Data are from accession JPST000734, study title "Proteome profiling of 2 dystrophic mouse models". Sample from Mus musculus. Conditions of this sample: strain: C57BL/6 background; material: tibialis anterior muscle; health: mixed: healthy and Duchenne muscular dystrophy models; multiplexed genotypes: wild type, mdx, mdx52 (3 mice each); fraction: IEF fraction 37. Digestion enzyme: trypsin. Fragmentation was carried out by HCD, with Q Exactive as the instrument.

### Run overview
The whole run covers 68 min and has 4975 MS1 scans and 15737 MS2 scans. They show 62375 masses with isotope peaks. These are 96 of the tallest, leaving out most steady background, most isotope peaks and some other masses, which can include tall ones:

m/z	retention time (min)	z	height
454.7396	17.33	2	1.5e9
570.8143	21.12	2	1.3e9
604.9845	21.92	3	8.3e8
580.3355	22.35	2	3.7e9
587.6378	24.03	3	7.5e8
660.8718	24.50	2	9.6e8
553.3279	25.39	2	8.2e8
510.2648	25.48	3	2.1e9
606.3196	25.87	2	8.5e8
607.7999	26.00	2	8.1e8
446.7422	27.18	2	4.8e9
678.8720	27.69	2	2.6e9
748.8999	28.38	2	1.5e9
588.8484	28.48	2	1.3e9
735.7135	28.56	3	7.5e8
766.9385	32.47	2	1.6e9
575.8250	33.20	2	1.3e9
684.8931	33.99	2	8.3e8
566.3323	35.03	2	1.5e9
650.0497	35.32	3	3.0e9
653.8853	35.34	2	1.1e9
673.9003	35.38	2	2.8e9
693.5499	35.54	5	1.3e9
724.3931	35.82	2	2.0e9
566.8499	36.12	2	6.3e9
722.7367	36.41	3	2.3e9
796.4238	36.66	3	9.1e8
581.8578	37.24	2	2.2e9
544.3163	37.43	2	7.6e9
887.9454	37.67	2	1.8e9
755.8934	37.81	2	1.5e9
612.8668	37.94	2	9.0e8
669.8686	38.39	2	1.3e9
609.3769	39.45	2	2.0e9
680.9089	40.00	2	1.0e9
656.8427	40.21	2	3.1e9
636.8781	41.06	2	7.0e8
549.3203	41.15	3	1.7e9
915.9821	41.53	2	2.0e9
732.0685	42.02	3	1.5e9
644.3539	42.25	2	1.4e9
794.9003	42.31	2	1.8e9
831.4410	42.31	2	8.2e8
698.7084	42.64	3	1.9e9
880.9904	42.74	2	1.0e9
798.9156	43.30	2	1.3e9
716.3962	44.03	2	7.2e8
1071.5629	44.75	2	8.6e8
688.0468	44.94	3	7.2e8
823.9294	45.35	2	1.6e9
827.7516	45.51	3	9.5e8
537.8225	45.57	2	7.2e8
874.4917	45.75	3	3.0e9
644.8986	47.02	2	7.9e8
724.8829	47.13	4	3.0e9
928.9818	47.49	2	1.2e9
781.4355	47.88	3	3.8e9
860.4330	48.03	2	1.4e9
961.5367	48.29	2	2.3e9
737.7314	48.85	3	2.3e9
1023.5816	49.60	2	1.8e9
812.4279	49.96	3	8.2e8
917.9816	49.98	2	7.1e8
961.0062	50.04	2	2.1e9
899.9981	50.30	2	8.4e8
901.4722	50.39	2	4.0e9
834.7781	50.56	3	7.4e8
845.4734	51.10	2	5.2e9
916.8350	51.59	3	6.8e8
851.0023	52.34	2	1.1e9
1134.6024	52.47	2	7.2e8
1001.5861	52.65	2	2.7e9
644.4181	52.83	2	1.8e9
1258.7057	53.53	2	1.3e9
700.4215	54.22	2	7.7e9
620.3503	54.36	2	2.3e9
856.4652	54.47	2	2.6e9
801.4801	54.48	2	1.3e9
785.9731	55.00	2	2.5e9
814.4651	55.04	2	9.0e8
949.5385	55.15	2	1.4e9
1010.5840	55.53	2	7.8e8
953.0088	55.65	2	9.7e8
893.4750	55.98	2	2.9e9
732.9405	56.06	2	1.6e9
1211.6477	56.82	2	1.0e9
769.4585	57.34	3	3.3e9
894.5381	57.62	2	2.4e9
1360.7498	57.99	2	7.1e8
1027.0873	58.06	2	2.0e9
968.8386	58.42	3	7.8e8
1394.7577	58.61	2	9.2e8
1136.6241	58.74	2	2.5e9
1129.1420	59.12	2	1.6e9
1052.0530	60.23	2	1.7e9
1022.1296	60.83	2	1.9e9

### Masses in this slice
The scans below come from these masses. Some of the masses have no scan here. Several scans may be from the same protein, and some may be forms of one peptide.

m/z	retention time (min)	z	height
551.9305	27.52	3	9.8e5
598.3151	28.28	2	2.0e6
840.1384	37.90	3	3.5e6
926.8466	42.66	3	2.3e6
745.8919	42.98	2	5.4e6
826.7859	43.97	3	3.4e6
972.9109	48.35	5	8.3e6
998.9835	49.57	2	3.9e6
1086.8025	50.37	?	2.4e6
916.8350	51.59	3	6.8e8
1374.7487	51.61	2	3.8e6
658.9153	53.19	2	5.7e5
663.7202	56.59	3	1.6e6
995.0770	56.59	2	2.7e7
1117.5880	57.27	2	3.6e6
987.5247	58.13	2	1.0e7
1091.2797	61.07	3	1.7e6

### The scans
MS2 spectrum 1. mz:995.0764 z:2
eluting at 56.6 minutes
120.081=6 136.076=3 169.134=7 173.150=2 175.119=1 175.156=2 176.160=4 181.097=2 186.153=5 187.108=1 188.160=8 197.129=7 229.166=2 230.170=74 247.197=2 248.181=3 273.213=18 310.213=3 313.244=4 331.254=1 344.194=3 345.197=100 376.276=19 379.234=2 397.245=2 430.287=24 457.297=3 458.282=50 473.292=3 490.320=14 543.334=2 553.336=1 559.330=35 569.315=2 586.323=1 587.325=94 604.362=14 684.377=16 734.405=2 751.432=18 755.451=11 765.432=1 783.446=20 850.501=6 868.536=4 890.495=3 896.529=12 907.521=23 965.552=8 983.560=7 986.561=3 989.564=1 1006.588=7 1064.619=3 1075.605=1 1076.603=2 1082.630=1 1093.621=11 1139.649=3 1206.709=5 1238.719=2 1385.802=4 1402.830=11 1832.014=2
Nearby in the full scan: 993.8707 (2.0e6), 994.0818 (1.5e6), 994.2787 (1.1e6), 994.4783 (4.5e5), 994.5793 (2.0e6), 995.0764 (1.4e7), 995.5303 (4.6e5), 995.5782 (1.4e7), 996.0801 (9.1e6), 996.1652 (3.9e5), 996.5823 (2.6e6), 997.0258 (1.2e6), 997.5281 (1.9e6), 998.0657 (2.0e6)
Rank 1: (tmt)-DLEPVLSVGVFNNK(tmt)
Estimated probability: 99%
Alternatives: nothing close
From: Torsin-1B (Tor1b, Q9ER41)
Ion assignments: immonium F 120.081, PV-CO internal 169.134, SV internal 187.108, PV internal 197.129, whole tag 230.170, PVL internal 310.213, b1 345.197, y1 376.276, PVLS internal 397.245, a2 430.287, b2 458.282, y2-NH3 473.292, y2 490.320, PVLSVG internal 553.336, a3 559.330, b3-H2O 569.315, b3 587.325, y3 604.362, b4 684.377, y4-NH3 734.405, y4 751.432, a5 755.451, b5-H2O 765.432, b5 783.446, y5 850.501, a6 868.536, y6-NH3 890.495, b6 896.529, y6 907.521, b7-H2O 965.552, b7 983.560, precursor-NH3++ 986.561, y7-NH3 989.564, y7 1006.588, b8-H2O 1064.619, y8-H2O 1075.605, y8-NH3 1076.603, b8 1082.630, y8 1093.621, b9 1139.649, y9 1206.709, b10 1238.719, y11 1402.830

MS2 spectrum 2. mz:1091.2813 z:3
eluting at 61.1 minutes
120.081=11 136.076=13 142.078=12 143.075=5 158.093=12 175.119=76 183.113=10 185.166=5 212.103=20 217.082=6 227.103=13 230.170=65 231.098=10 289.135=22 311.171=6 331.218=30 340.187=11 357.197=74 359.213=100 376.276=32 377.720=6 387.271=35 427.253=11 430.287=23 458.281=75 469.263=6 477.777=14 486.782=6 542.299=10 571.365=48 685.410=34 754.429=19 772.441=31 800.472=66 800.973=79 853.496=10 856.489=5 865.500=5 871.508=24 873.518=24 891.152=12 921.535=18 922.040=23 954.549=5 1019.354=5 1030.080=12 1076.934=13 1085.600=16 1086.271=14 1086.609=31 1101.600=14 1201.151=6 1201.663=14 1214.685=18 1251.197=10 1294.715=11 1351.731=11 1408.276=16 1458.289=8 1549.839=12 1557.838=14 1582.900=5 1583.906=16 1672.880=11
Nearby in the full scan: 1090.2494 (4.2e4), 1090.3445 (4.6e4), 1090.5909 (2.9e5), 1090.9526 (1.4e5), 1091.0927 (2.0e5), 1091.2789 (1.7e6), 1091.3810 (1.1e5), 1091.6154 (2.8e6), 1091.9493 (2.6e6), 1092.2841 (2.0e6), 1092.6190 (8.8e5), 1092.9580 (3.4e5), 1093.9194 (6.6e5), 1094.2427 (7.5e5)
Rank 1: (tmt)-EVLNSVTELSEIEPNVFLRPFLEVIR
Estimated probability: 99%
Alternatives: nothing close
From: Golgi-specific brefeldin A-resistance guanine nucleotide exchange factor 1 (Gbf1, Q6DFZ1)
Ion assignments: immonium F 120.081, y1-NH3 158.093, y1 175.119, PN internal 212.103, SE internal 217.082, EP internal 227.103, whole tag 230.170, TE internal 231.098, PNV internal 311.171, a1 331.218, IEP internal 340.187, b1 359.213, y3 387.271, a2 430.287, b2 458.281, b3 571.365, b4 685.410, b5-H2O 754.429, b5 772.441, y13++ 800.472, y13++ M+1 800.973, b6-H2O 853.496, y7-NH3 856.489, b6 871.508, y7 873.518, y15++ 921.535, y15++ M+1 922.040, b7-H2O 954.549, precursor-NH3+++ 1085.600, b8 1101.600, y20++ 1201.151, y20++ M+1 1201.663, b9 1214.685, y13-NH3 1582.900, b13 1672.880

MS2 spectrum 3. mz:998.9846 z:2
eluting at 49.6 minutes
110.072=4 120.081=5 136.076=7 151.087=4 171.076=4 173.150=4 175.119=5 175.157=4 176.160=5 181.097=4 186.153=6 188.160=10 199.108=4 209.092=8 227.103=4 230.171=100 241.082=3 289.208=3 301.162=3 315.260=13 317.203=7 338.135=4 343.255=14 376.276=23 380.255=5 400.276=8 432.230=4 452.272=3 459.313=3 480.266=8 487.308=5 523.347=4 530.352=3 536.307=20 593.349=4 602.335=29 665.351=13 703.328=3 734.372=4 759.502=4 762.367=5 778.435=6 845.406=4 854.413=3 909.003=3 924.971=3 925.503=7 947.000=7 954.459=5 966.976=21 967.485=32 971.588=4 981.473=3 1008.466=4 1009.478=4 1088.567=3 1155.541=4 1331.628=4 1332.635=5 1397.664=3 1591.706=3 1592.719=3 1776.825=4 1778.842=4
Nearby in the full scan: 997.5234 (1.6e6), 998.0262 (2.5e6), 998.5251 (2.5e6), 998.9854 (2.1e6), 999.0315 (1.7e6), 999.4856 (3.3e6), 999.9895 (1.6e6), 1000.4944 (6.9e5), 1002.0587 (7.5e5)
Rank 1: (tmt)-LGSDC(cam)M(ox)YFLEC(cam)K(tmt)
Estimated probability: 99%
Alternatives: nothing close
From: E3 ubiquitin-protein ligase RNF14 (Rnf14, Q9JI90)
Ion assignments: immonium F 120.081, immonium Y 136.076, whole tag 230.171, a1 315.260, b1 343.255, y1 376.276, b2 400.276, a3 459.313, b3 487.308, y2 536.307, b4 602.335, y3 665.351, a5 734.372, b5 762.367, y4 778.435, b6-CH4SO 845.406, y5 925.503, b7-CH4SO 1008.466, y6 1088.567, b8-CH4SO 1155.541, y8-CH4SO 1331.628, y8-CH4SO M+1 1332.635, b10-CH4SO 1397.664

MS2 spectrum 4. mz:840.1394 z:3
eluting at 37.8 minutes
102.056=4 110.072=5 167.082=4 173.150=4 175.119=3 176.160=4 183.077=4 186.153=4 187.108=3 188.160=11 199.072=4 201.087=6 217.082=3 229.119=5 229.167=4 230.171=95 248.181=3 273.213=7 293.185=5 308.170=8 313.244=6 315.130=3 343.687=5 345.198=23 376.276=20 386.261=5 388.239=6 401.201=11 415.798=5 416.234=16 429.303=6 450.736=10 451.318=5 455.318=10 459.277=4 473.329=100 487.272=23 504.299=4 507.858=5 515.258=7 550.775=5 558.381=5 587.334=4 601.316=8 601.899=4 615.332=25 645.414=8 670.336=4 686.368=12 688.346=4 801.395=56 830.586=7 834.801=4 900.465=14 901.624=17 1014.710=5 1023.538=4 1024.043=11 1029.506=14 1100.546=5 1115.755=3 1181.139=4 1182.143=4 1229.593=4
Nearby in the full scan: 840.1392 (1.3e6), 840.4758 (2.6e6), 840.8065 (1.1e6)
Rank 1: (tmt)-DAAQADVEAESSTLAK(tmt)PK(tmt)
Estimated probability: 99%
Alternatives: nothing close
From: Dedicator of cytokinesis 9 (Dock9, F8VPN7)
Ion assignments: immonium E 102.056, EA-H2O internal 183.077, ES-H2O internal 199.072, EA internal 201.087, ES internal 217.082, VE internal 229.119, whole tag 230.171, QAD internal 315.130, b1 345.198, y1 376.276, a2 388.239, y3++ 415.798, b2 416.234, AK(tmt) internal 429.303, y4++ 451.318, y2-H2O 455.318, a3 459.277, y2 473.329, b3 487.272, y5++ 507.858, y6++ 558.381, a4 587.334, y7++ 601.899, b4 615.332, y8++ 645.414, b5 686.368, b6 801.395, y3 830.586, b7 900.465, y4 901.624, y5 1014.710, b16++ 1023.538, b8 1029.506, b9 1100.546, y6 1115.755, b10 1229.593

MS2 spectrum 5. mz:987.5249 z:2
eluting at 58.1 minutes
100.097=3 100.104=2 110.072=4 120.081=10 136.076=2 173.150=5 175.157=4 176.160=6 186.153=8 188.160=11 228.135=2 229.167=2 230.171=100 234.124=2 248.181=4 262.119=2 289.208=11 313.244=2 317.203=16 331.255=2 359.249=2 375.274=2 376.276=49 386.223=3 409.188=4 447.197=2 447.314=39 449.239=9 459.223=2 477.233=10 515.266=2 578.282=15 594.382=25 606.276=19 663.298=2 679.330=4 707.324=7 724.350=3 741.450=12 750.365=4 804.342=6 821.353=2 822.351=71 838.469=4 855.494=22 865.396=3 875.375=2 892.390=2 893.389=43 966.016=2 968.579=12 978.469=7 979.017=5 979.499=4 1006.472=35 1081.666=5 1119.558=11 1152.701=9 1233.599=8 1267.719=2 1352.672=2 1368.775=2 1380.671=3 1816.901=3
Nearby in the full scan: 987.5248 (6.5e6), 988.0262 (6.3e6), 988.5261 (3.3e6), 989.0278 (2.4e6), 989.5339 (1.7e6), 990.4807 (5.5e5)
Rank 1: (tmt)-SC(cam)ETDALINFFAK(tmt)
Estimated probability: 99%
Alternatives: nothing close
From: SEC24 homolog D, COPII coat complex component (Sec24d, Q6NXL1)
Ion assignments: immonium F 120.081, IN internal 228.135, whole tag 230.171, NF-CO internal 234.124, NF internal 262.119, a1 289.208, b1 317.203, y1-NH3 359.249, y1 376.276, NFF internal 409.188, y2 447.314, a2 449.239, b2-H2O 459.223, b2 477.233, a3 578.282, y3 594.382, b3 606.276, a4 679.330, b4 707.324, y4 741.450, b5-H2O 804.342, b5 822.351, y5-NH3 838.469, y5 855.494, a6 865.396, b6-H2O 875.375, b6 893.389, y6 968.579, precursor-NH3++ 979.017, b7 1006.472, y7 1081.666, b8 1119.558, y8 1152.701, b9 1233.599, y9 1267.719, a10 1352.672, y10 1368.775, b10 1380.671

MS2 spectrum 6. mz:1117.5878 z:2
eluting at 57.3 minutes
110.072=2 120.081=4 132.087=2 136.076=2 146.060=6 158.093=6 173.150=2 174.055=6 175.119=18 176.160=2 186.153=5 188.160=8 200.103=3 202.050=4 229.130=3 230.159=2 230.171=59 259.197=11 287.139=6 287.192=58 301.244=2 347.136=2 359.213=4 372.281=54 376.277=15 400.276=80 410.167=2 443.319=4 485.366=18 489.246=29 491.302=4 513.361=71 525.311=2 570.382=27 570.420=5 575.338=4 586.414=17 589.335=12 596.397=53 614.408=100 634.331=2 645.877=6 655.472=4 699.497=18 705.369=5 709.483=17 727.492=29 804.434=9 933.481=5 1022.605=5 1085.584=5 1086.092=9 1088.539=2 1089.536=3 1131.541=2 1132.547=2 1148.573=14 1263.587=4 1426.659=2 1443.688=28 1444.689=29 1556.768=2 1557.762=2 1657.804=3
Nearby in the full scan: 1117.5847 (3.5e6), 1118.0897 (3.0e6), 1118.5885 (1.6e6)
Rank 1: (tmt)-GLLTIPM(ox)DNTEVAQW(diox)LR
Estimated probability: 85%
Alternatives: nothing close
From: Golgi-specific brefeldin A-resistance guanine nucleotide exchange factor 1 (Gbf1, Q6DFZ1)
Ion assignments: y1-NH3 158.093, y1 175.119, AQ internal 200.103, whole tag 230.171, a1 259.197, b1 287.192, QW(diox) internal 347.136, a2 372.281, b2 400.276, a3 485.366, y3-NH3 489.246, b3 513.361, a4 586.414, b4-H2O 596.397, b4 614.408, y4 634.331, a5 699.497, y5 705.369, b5-H2O 709.483, b5 727.492, y6 804.434, y7 933.481, b8-CH4SO 1022.605, precursor-CH4SO++ 1085.584, precursor-CH4SO++ M+1 1086.092, y9-NH3 1131.541, y9-NH3 M+1 1132.547, y9 1148.573, y10 1263.587, y12-CH4SO 1443.688, y12-CH4SO M+1 1444.689, y13-CH4SO 1556.768, y13-CH4SO M+1 1557.762

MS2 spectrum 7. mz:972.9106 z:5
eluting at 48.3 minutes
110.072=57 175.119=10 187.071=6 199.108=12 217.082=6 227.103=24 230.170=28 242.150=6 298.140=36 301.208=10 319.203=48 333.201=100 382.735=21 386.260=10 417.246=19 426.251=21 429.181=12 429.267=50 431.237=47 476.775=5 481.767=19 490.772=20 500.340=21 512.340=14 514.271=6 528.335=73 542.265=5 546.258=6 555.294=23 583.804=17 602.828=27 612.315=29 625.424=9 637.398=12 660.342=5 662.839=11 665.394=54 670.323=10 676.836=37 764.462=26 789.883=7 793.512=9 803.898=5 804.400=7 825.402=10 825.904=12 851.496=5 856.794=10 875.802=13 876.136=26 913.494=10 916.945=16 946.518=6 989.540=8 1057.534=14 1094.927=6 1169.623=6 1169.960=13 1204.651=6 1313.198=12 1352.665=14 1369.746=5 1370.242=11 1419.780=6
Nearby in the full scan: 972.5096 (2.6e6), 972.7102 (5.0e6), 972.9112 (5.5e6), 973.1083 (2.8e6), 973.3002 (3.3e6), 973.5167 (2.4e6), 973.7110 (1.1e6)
Rank 1: (tmt)-AQVHVSEEGGEPEAMLQVLGPK(tmt)PALPEGTEDTAK(tmt)EDAANR with an M+2 precursor
Estimated probability: 95%
Alternatives: nothing close
From: Gelsolin (Gsn, P13020)
Ion assignments: immonium H 110.072, y1 175.119, EG internal 187.071, EP-CO internal 199.108, SE internal 217.082, EP internal 227.103, whole tag 230.170, LQ internal 242.150, PEA internal 298.140, b1 301.208, b4++ 333.201, b5++ 382.735, b6-H2O++ 417.246, b6++ 426.251, PEAM internal 429.181, b2 429.267, y4 431.237, b7-H2O++ 481.767, b7++ 490.772, a3 500.340, GPK(tmt) internal 512.340, b3 528.335, PEAML internal 542.265, y5 546.258, b8++ 555.294, b9++ 583.804, y9++ 602.828, b10++ 612.315, LGPK(tmt) internal 625.424, a4 637.398, y10++ 660.342, b4 665.394, PEAMLQ internal 670.323, b11++ 676.836, b5 764.462, b13++ 789.883, y13++ 803.898, y13++ M+1 804.400, b14++ 825.402, b14++ M+1 825.904, b6 851.496, y20+++ 856.794, y21+++ 875.802, y21+++ M+1 876.136, y22+++ 913.494, y15++ 916.945, y23+++ 946.518, y18++ 1057.534, y29+++ 1169.623, y29+++ M+1 1169.960, y9 1204.651, y21++ 1313.198, b11 1352.665, y22++ 1369.746, y22++ M+1 1370.242

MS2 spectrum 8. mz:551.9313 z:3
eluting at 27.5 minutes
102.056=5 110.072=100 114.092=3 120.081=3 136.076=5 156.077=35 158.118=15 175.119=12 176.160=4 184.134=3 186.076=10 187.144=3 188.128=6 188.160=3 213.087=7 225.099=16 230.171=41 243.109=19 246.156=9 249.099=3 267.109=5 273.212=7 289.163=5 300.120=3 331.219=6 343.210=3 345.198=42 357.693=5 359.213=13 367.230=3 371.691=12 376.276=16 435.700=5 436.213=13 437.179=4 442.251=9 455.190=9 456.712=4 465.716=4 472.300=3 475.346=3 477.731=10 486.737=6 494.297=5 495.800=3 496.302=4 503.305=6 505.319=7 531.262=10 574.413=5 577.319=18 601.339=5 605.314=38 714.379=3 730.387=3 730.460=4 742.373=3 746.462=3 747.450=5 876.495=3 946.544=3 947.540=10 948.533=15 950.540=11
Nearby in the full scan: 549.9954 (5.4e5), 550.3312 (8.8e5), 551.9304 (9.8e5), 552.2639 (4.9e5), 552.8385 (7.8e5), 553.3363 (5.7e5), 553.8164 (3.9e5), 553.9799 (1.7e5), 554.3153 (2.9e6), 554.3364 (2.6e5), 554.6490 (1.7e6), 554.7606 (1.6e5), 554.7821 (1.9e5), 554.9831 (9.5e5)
Rank 1: (tmt)-DPYHETLNPDSH
Estimated probability: 99%
Alternatives: nothing close
From: Laminin subunit beta-1 (Lamb1, P02469)
Ion assignments: immonium E 102.056, immonium H 110.072, immonium Y 136.076, y1 156.077, PD internal 213.087, y2-H2O 225.099, whole tag 230.171, y2 243.109, HE-H2O internal 249.099, HE internal 267.109, PDS internal 300.120, b1 345.198, b4++ 371.691, b5++ 436.213, y4-H2O 437.179, b2 442.251, y4 455.190, y8++ 456.712, b6-H2O++ 477.731, b6++ 486.737, a3 577.319, b3 605.314, a4 714.379, b4 742.373

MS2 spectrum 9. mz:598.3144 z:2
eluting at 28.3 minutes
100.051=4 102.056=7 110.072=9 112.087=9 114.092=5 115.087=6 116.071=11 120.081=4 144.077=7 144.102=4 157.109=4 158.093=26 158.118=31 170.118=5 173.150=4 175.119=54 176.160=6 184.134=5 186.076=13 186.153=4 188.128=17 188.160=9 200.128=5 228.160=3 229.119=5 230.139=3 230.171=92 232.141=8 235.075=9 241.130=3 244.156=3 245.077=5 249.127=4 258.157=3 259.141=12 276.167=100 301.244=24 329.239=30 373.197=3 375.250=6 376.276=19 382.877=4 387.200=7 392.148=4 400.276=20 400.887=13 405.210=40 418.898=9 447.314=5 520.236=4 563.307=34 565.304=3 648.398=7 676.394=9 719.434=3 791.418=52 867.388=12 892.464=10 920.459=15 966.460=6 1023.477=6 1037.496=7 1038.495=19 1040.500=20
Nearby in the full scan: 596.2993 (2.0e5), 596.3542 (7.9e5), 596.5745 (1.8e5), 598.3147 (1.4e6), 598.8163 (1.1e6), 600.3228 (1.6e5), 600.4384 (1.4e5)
Rank 1: (tmt)-VAM(diox)IDETR
Estimated probability: 90%
Alternatives: nothing close
From: MICOS complex subunit Mic60 (Immt, Q8CAQ8)
Ion assignments: immonium E 102.056, immonium R-NH3 112.087, y1-H2O 157.109, y1-NH3 158.093, y1 175.119, ID internal 229.119, whole tag 230.171, AM(diox) internal 235.075, DE internal 245.077, y2-H2O 258.157, y2-NH3 259.141, y2 276.167, a1 301.244, b1 329.239, y3-H2O 387.200, M(diox)ID internal 392.148, b2 400.276, y3 405.210, y4 520.236, b3 563.307, a4 648.398, b4 676.394, b5 791.418, y7 867.388, a6 892.464, b6 920.459

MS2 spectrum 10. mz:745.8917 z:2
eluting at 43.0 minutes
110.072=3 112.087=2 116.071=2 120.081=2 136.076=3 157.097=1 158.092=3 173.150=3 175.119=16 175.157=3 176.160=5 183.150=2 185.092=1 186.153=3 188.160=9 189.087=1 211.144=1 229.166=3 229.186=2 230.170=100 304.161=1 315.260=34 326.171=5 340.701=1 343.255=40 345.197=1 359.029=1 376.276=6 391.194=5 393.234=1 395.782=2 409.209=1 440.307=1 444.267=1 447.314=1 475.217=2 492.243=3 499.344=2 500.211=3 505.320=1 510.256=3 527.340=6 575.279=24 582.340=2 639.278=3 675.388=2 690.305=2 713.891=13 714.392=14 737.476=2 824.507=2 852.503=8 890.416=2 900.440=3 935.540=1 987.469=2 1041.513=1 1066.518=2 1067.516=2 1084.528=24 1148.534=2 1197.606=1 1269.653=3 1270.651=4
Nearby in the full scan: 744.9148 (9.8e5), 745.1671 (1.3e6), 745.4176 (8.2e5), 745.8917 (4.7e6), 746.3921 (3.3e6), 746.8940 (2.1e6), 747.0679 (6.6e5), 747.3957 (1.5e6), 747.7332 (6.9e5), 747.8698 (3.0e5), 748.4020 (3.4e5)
Rank 1: (tmt)-LPSPLDM(ox)TSER
Estimated probability: 99%
Alternatives: nothing close
From: Elongation factor-like GTPase 1 (Efl1, Q8C0D5)
Ion assignments: immonium R-NH3 112.087, y1-NH3 158.092, y1 175.119, whole tag 230.170, y2 304.161, a1 315.260, PLD internal 326.171, b1 343.255, y3 391.194, b2 440.307, y4-NH3 475.217, y4 492.243, a3 499.344, PSPLD internal 510.256, b3 527.340, y5-CH4SO 575.279, y5 639.278, y6-CH4SO 690.305, precursor-CH4SO++ 713.891, precursor-CH4SO++ M+1 714.392, b5 737.476, a6 824.507, b6 852.503, y8-CH4SO 900.440, b7-CH4SO 935.540, y9-CH4SO 987.469, y10-CH4SO 1084.528, y10 1148.534

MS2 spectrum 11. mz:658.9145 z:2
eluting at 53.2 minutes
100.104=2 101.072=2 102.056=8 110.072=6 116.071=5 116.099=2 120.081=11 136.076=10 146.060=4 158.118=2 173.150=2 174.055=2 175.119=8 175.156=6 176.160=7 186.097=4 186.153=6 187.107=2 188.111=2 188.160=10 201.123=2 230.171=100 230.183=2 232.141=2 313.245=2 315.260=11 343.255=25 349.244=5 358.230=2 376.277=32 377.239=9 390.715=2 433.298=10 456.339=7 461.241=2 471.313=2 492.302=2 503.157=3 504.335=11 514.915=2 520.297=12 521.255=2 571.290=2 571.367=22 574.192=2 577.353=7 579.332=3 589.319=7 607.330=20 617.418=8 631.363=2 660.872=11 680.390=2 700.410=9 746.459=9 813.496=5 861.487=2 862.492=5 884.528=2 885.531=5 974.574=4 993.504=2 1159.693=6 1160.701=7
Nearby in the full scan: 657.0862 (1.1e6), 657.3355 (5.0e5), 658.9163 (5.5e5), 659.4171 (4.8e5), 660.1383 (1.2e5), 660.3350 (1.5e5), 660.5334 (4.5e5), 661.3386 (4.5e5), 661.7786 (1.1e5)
Rank 1: (tmt)-LLDELAGK(tmt)
Estimated probability: 99%
Alternatives: nothing close
From: Laminin subunit beta-1 (Lamb1, P02469)
Ion assignments: immonium E 102.056, whole tag 230.171, a1 315.260, b1 343.255, y1 376.277, y2 433.298, b2 456.339, y3 504.335, b3 571.367, y4 617.418, b4 700.410, y5 746.459, b5 813.496, y6 861.487, b6 884.528, y7 974.574

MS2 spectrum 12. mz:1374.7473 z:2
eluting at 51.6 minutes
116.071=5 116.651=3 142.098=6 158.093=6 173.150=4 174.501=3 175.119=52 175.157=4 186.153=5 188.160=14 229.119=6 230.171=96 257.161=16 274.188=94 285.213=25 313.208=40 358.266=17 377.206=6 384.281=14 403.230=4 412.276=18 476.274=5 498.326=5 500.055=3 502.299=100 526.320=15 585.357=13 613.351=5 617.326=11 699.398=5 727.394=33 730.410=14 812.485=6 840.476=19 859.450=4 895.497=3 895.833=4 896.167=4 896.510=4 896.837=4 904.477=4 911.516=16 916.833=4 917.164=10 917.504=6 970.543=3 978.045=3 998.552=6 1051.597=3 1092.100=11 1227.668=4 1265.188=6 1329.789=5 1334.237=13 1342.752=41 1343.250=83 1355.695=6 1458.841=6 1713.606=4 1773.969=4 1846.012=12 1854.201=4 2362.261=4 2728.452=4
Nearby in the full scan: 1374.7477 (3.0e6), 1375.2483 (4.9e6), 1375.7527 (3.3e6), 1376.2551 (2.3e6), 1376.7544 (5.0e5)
Rank 1: (tmt)-M(ox)VNSNLASVEELK(tmt)EIDVEVR
Estimated probability: 99%
Alternatives: nothing close
From: Pyruvate dehydrogenase E1 component subunit alpha, somatic form, mitochondrial (Pdha1, P35486)
Ion assignments: y1-NH3 158.093, y1 175.119, whole tag 230.171, y2-NH3 257.161, y2 274.188, b1 377.206, y3 403.230, b2-CH4SO 412.276, b2 476.274, y4 502.299, b3-CH4SO 526.320, b4-CH4SO 613.351, y5 617.326, b5-CH4SO 727.394, y6 730.410, b6-CH4SO 840.476, y7 859.450, b6 904.477, b7-CH4SO 911.516, y15-H2O++ 970.543, b8-CH4SO 998.552, y9 1329.789, precursor-CH4SO++ 1342.752, precursor-CH4SO++ M+1 1343.250, b11-CH4SO 1355.695, y10 1458.841, y13 1773.969

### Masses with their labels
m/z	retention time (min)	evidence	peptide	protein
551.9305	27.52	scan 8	(tmt)-DPYHETLNPDSH	Lamb1
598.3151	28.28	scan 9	(tmt)-VAM(diox)IDETR	Immt
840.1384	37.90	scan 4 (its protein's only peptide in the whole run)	(tmt)-DAAQADVEAESSTLAK(tmt)PK(tmt)	Dock9 (rests on one peptide)
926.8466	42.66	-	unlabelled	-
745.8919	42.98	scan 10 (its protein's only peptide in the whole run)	(tmt)-LPSPLDM(ox)TSER	Efl1 (rests on one peptide)
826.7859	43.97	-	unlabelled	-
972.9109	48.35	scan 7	(tmt)-AQVHVSEEGGEPEAMLQVLGPK(tmt)PALPEGTEDTAK(tmt)EDAANR with an M+2 precursor	Gsn
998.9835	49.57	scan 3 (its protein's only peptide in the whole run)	(tmt)-LGSDC(cam)M(ox)YFLEC(cam)K(tmt)	Rnf14 (rests on one peptide)
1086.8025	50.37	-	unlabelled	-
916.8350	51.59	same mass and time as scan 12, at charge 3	(tmt)-M(ox)VNSNLASVEELK(tmt)EIDVEVR	Pdha1
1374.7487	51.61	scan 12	(tmt)-M(ox)VNSNLASVEELK(tmt)EIDVEVR	Pdha1
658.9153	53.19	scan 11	(tmt)-LLDELAGK(tmt)	Lamb1
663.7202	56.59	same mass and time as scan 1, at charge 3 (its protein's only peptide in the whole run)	(tmt)-DLEPVLSVGVFNNK(tmt)	Tor1b (rests on one peptide)
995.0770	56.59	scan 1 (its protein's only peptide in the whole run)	(tmt)-DLEPVLSVGVFNNK(tmt)	Tor1b (rests on one peptide)
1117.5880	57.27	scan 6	(tmt)-GLLTIPM(ox)DNTEVAQW(diox)LR	Gbf1
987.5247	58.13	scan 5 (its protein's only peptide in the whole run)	(tmt)-SC(cam)ETDALINFFAK(tmt)	Sec24d (rests on one peptide)
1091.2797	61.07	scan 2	(tmt)-EVLNSVTELSEIEPNVFLRPFLEVIR	Gbf1

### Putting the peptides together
- Scans 2 and 6: 2 peptides of Golgi-specific brefeldin A-resistance guanine nucleotide exchange factor 1 (Gbf1, Q6DFZ1). These scans cover residues 48-73 and 725-741 of its 1861 residues.
- Scans 8 and 11: 2 peptides of Laminin subunit beta-1 (Lamb1, P02469). These scans cover residues 83-94 and 1377-1384 of its 1786 residues.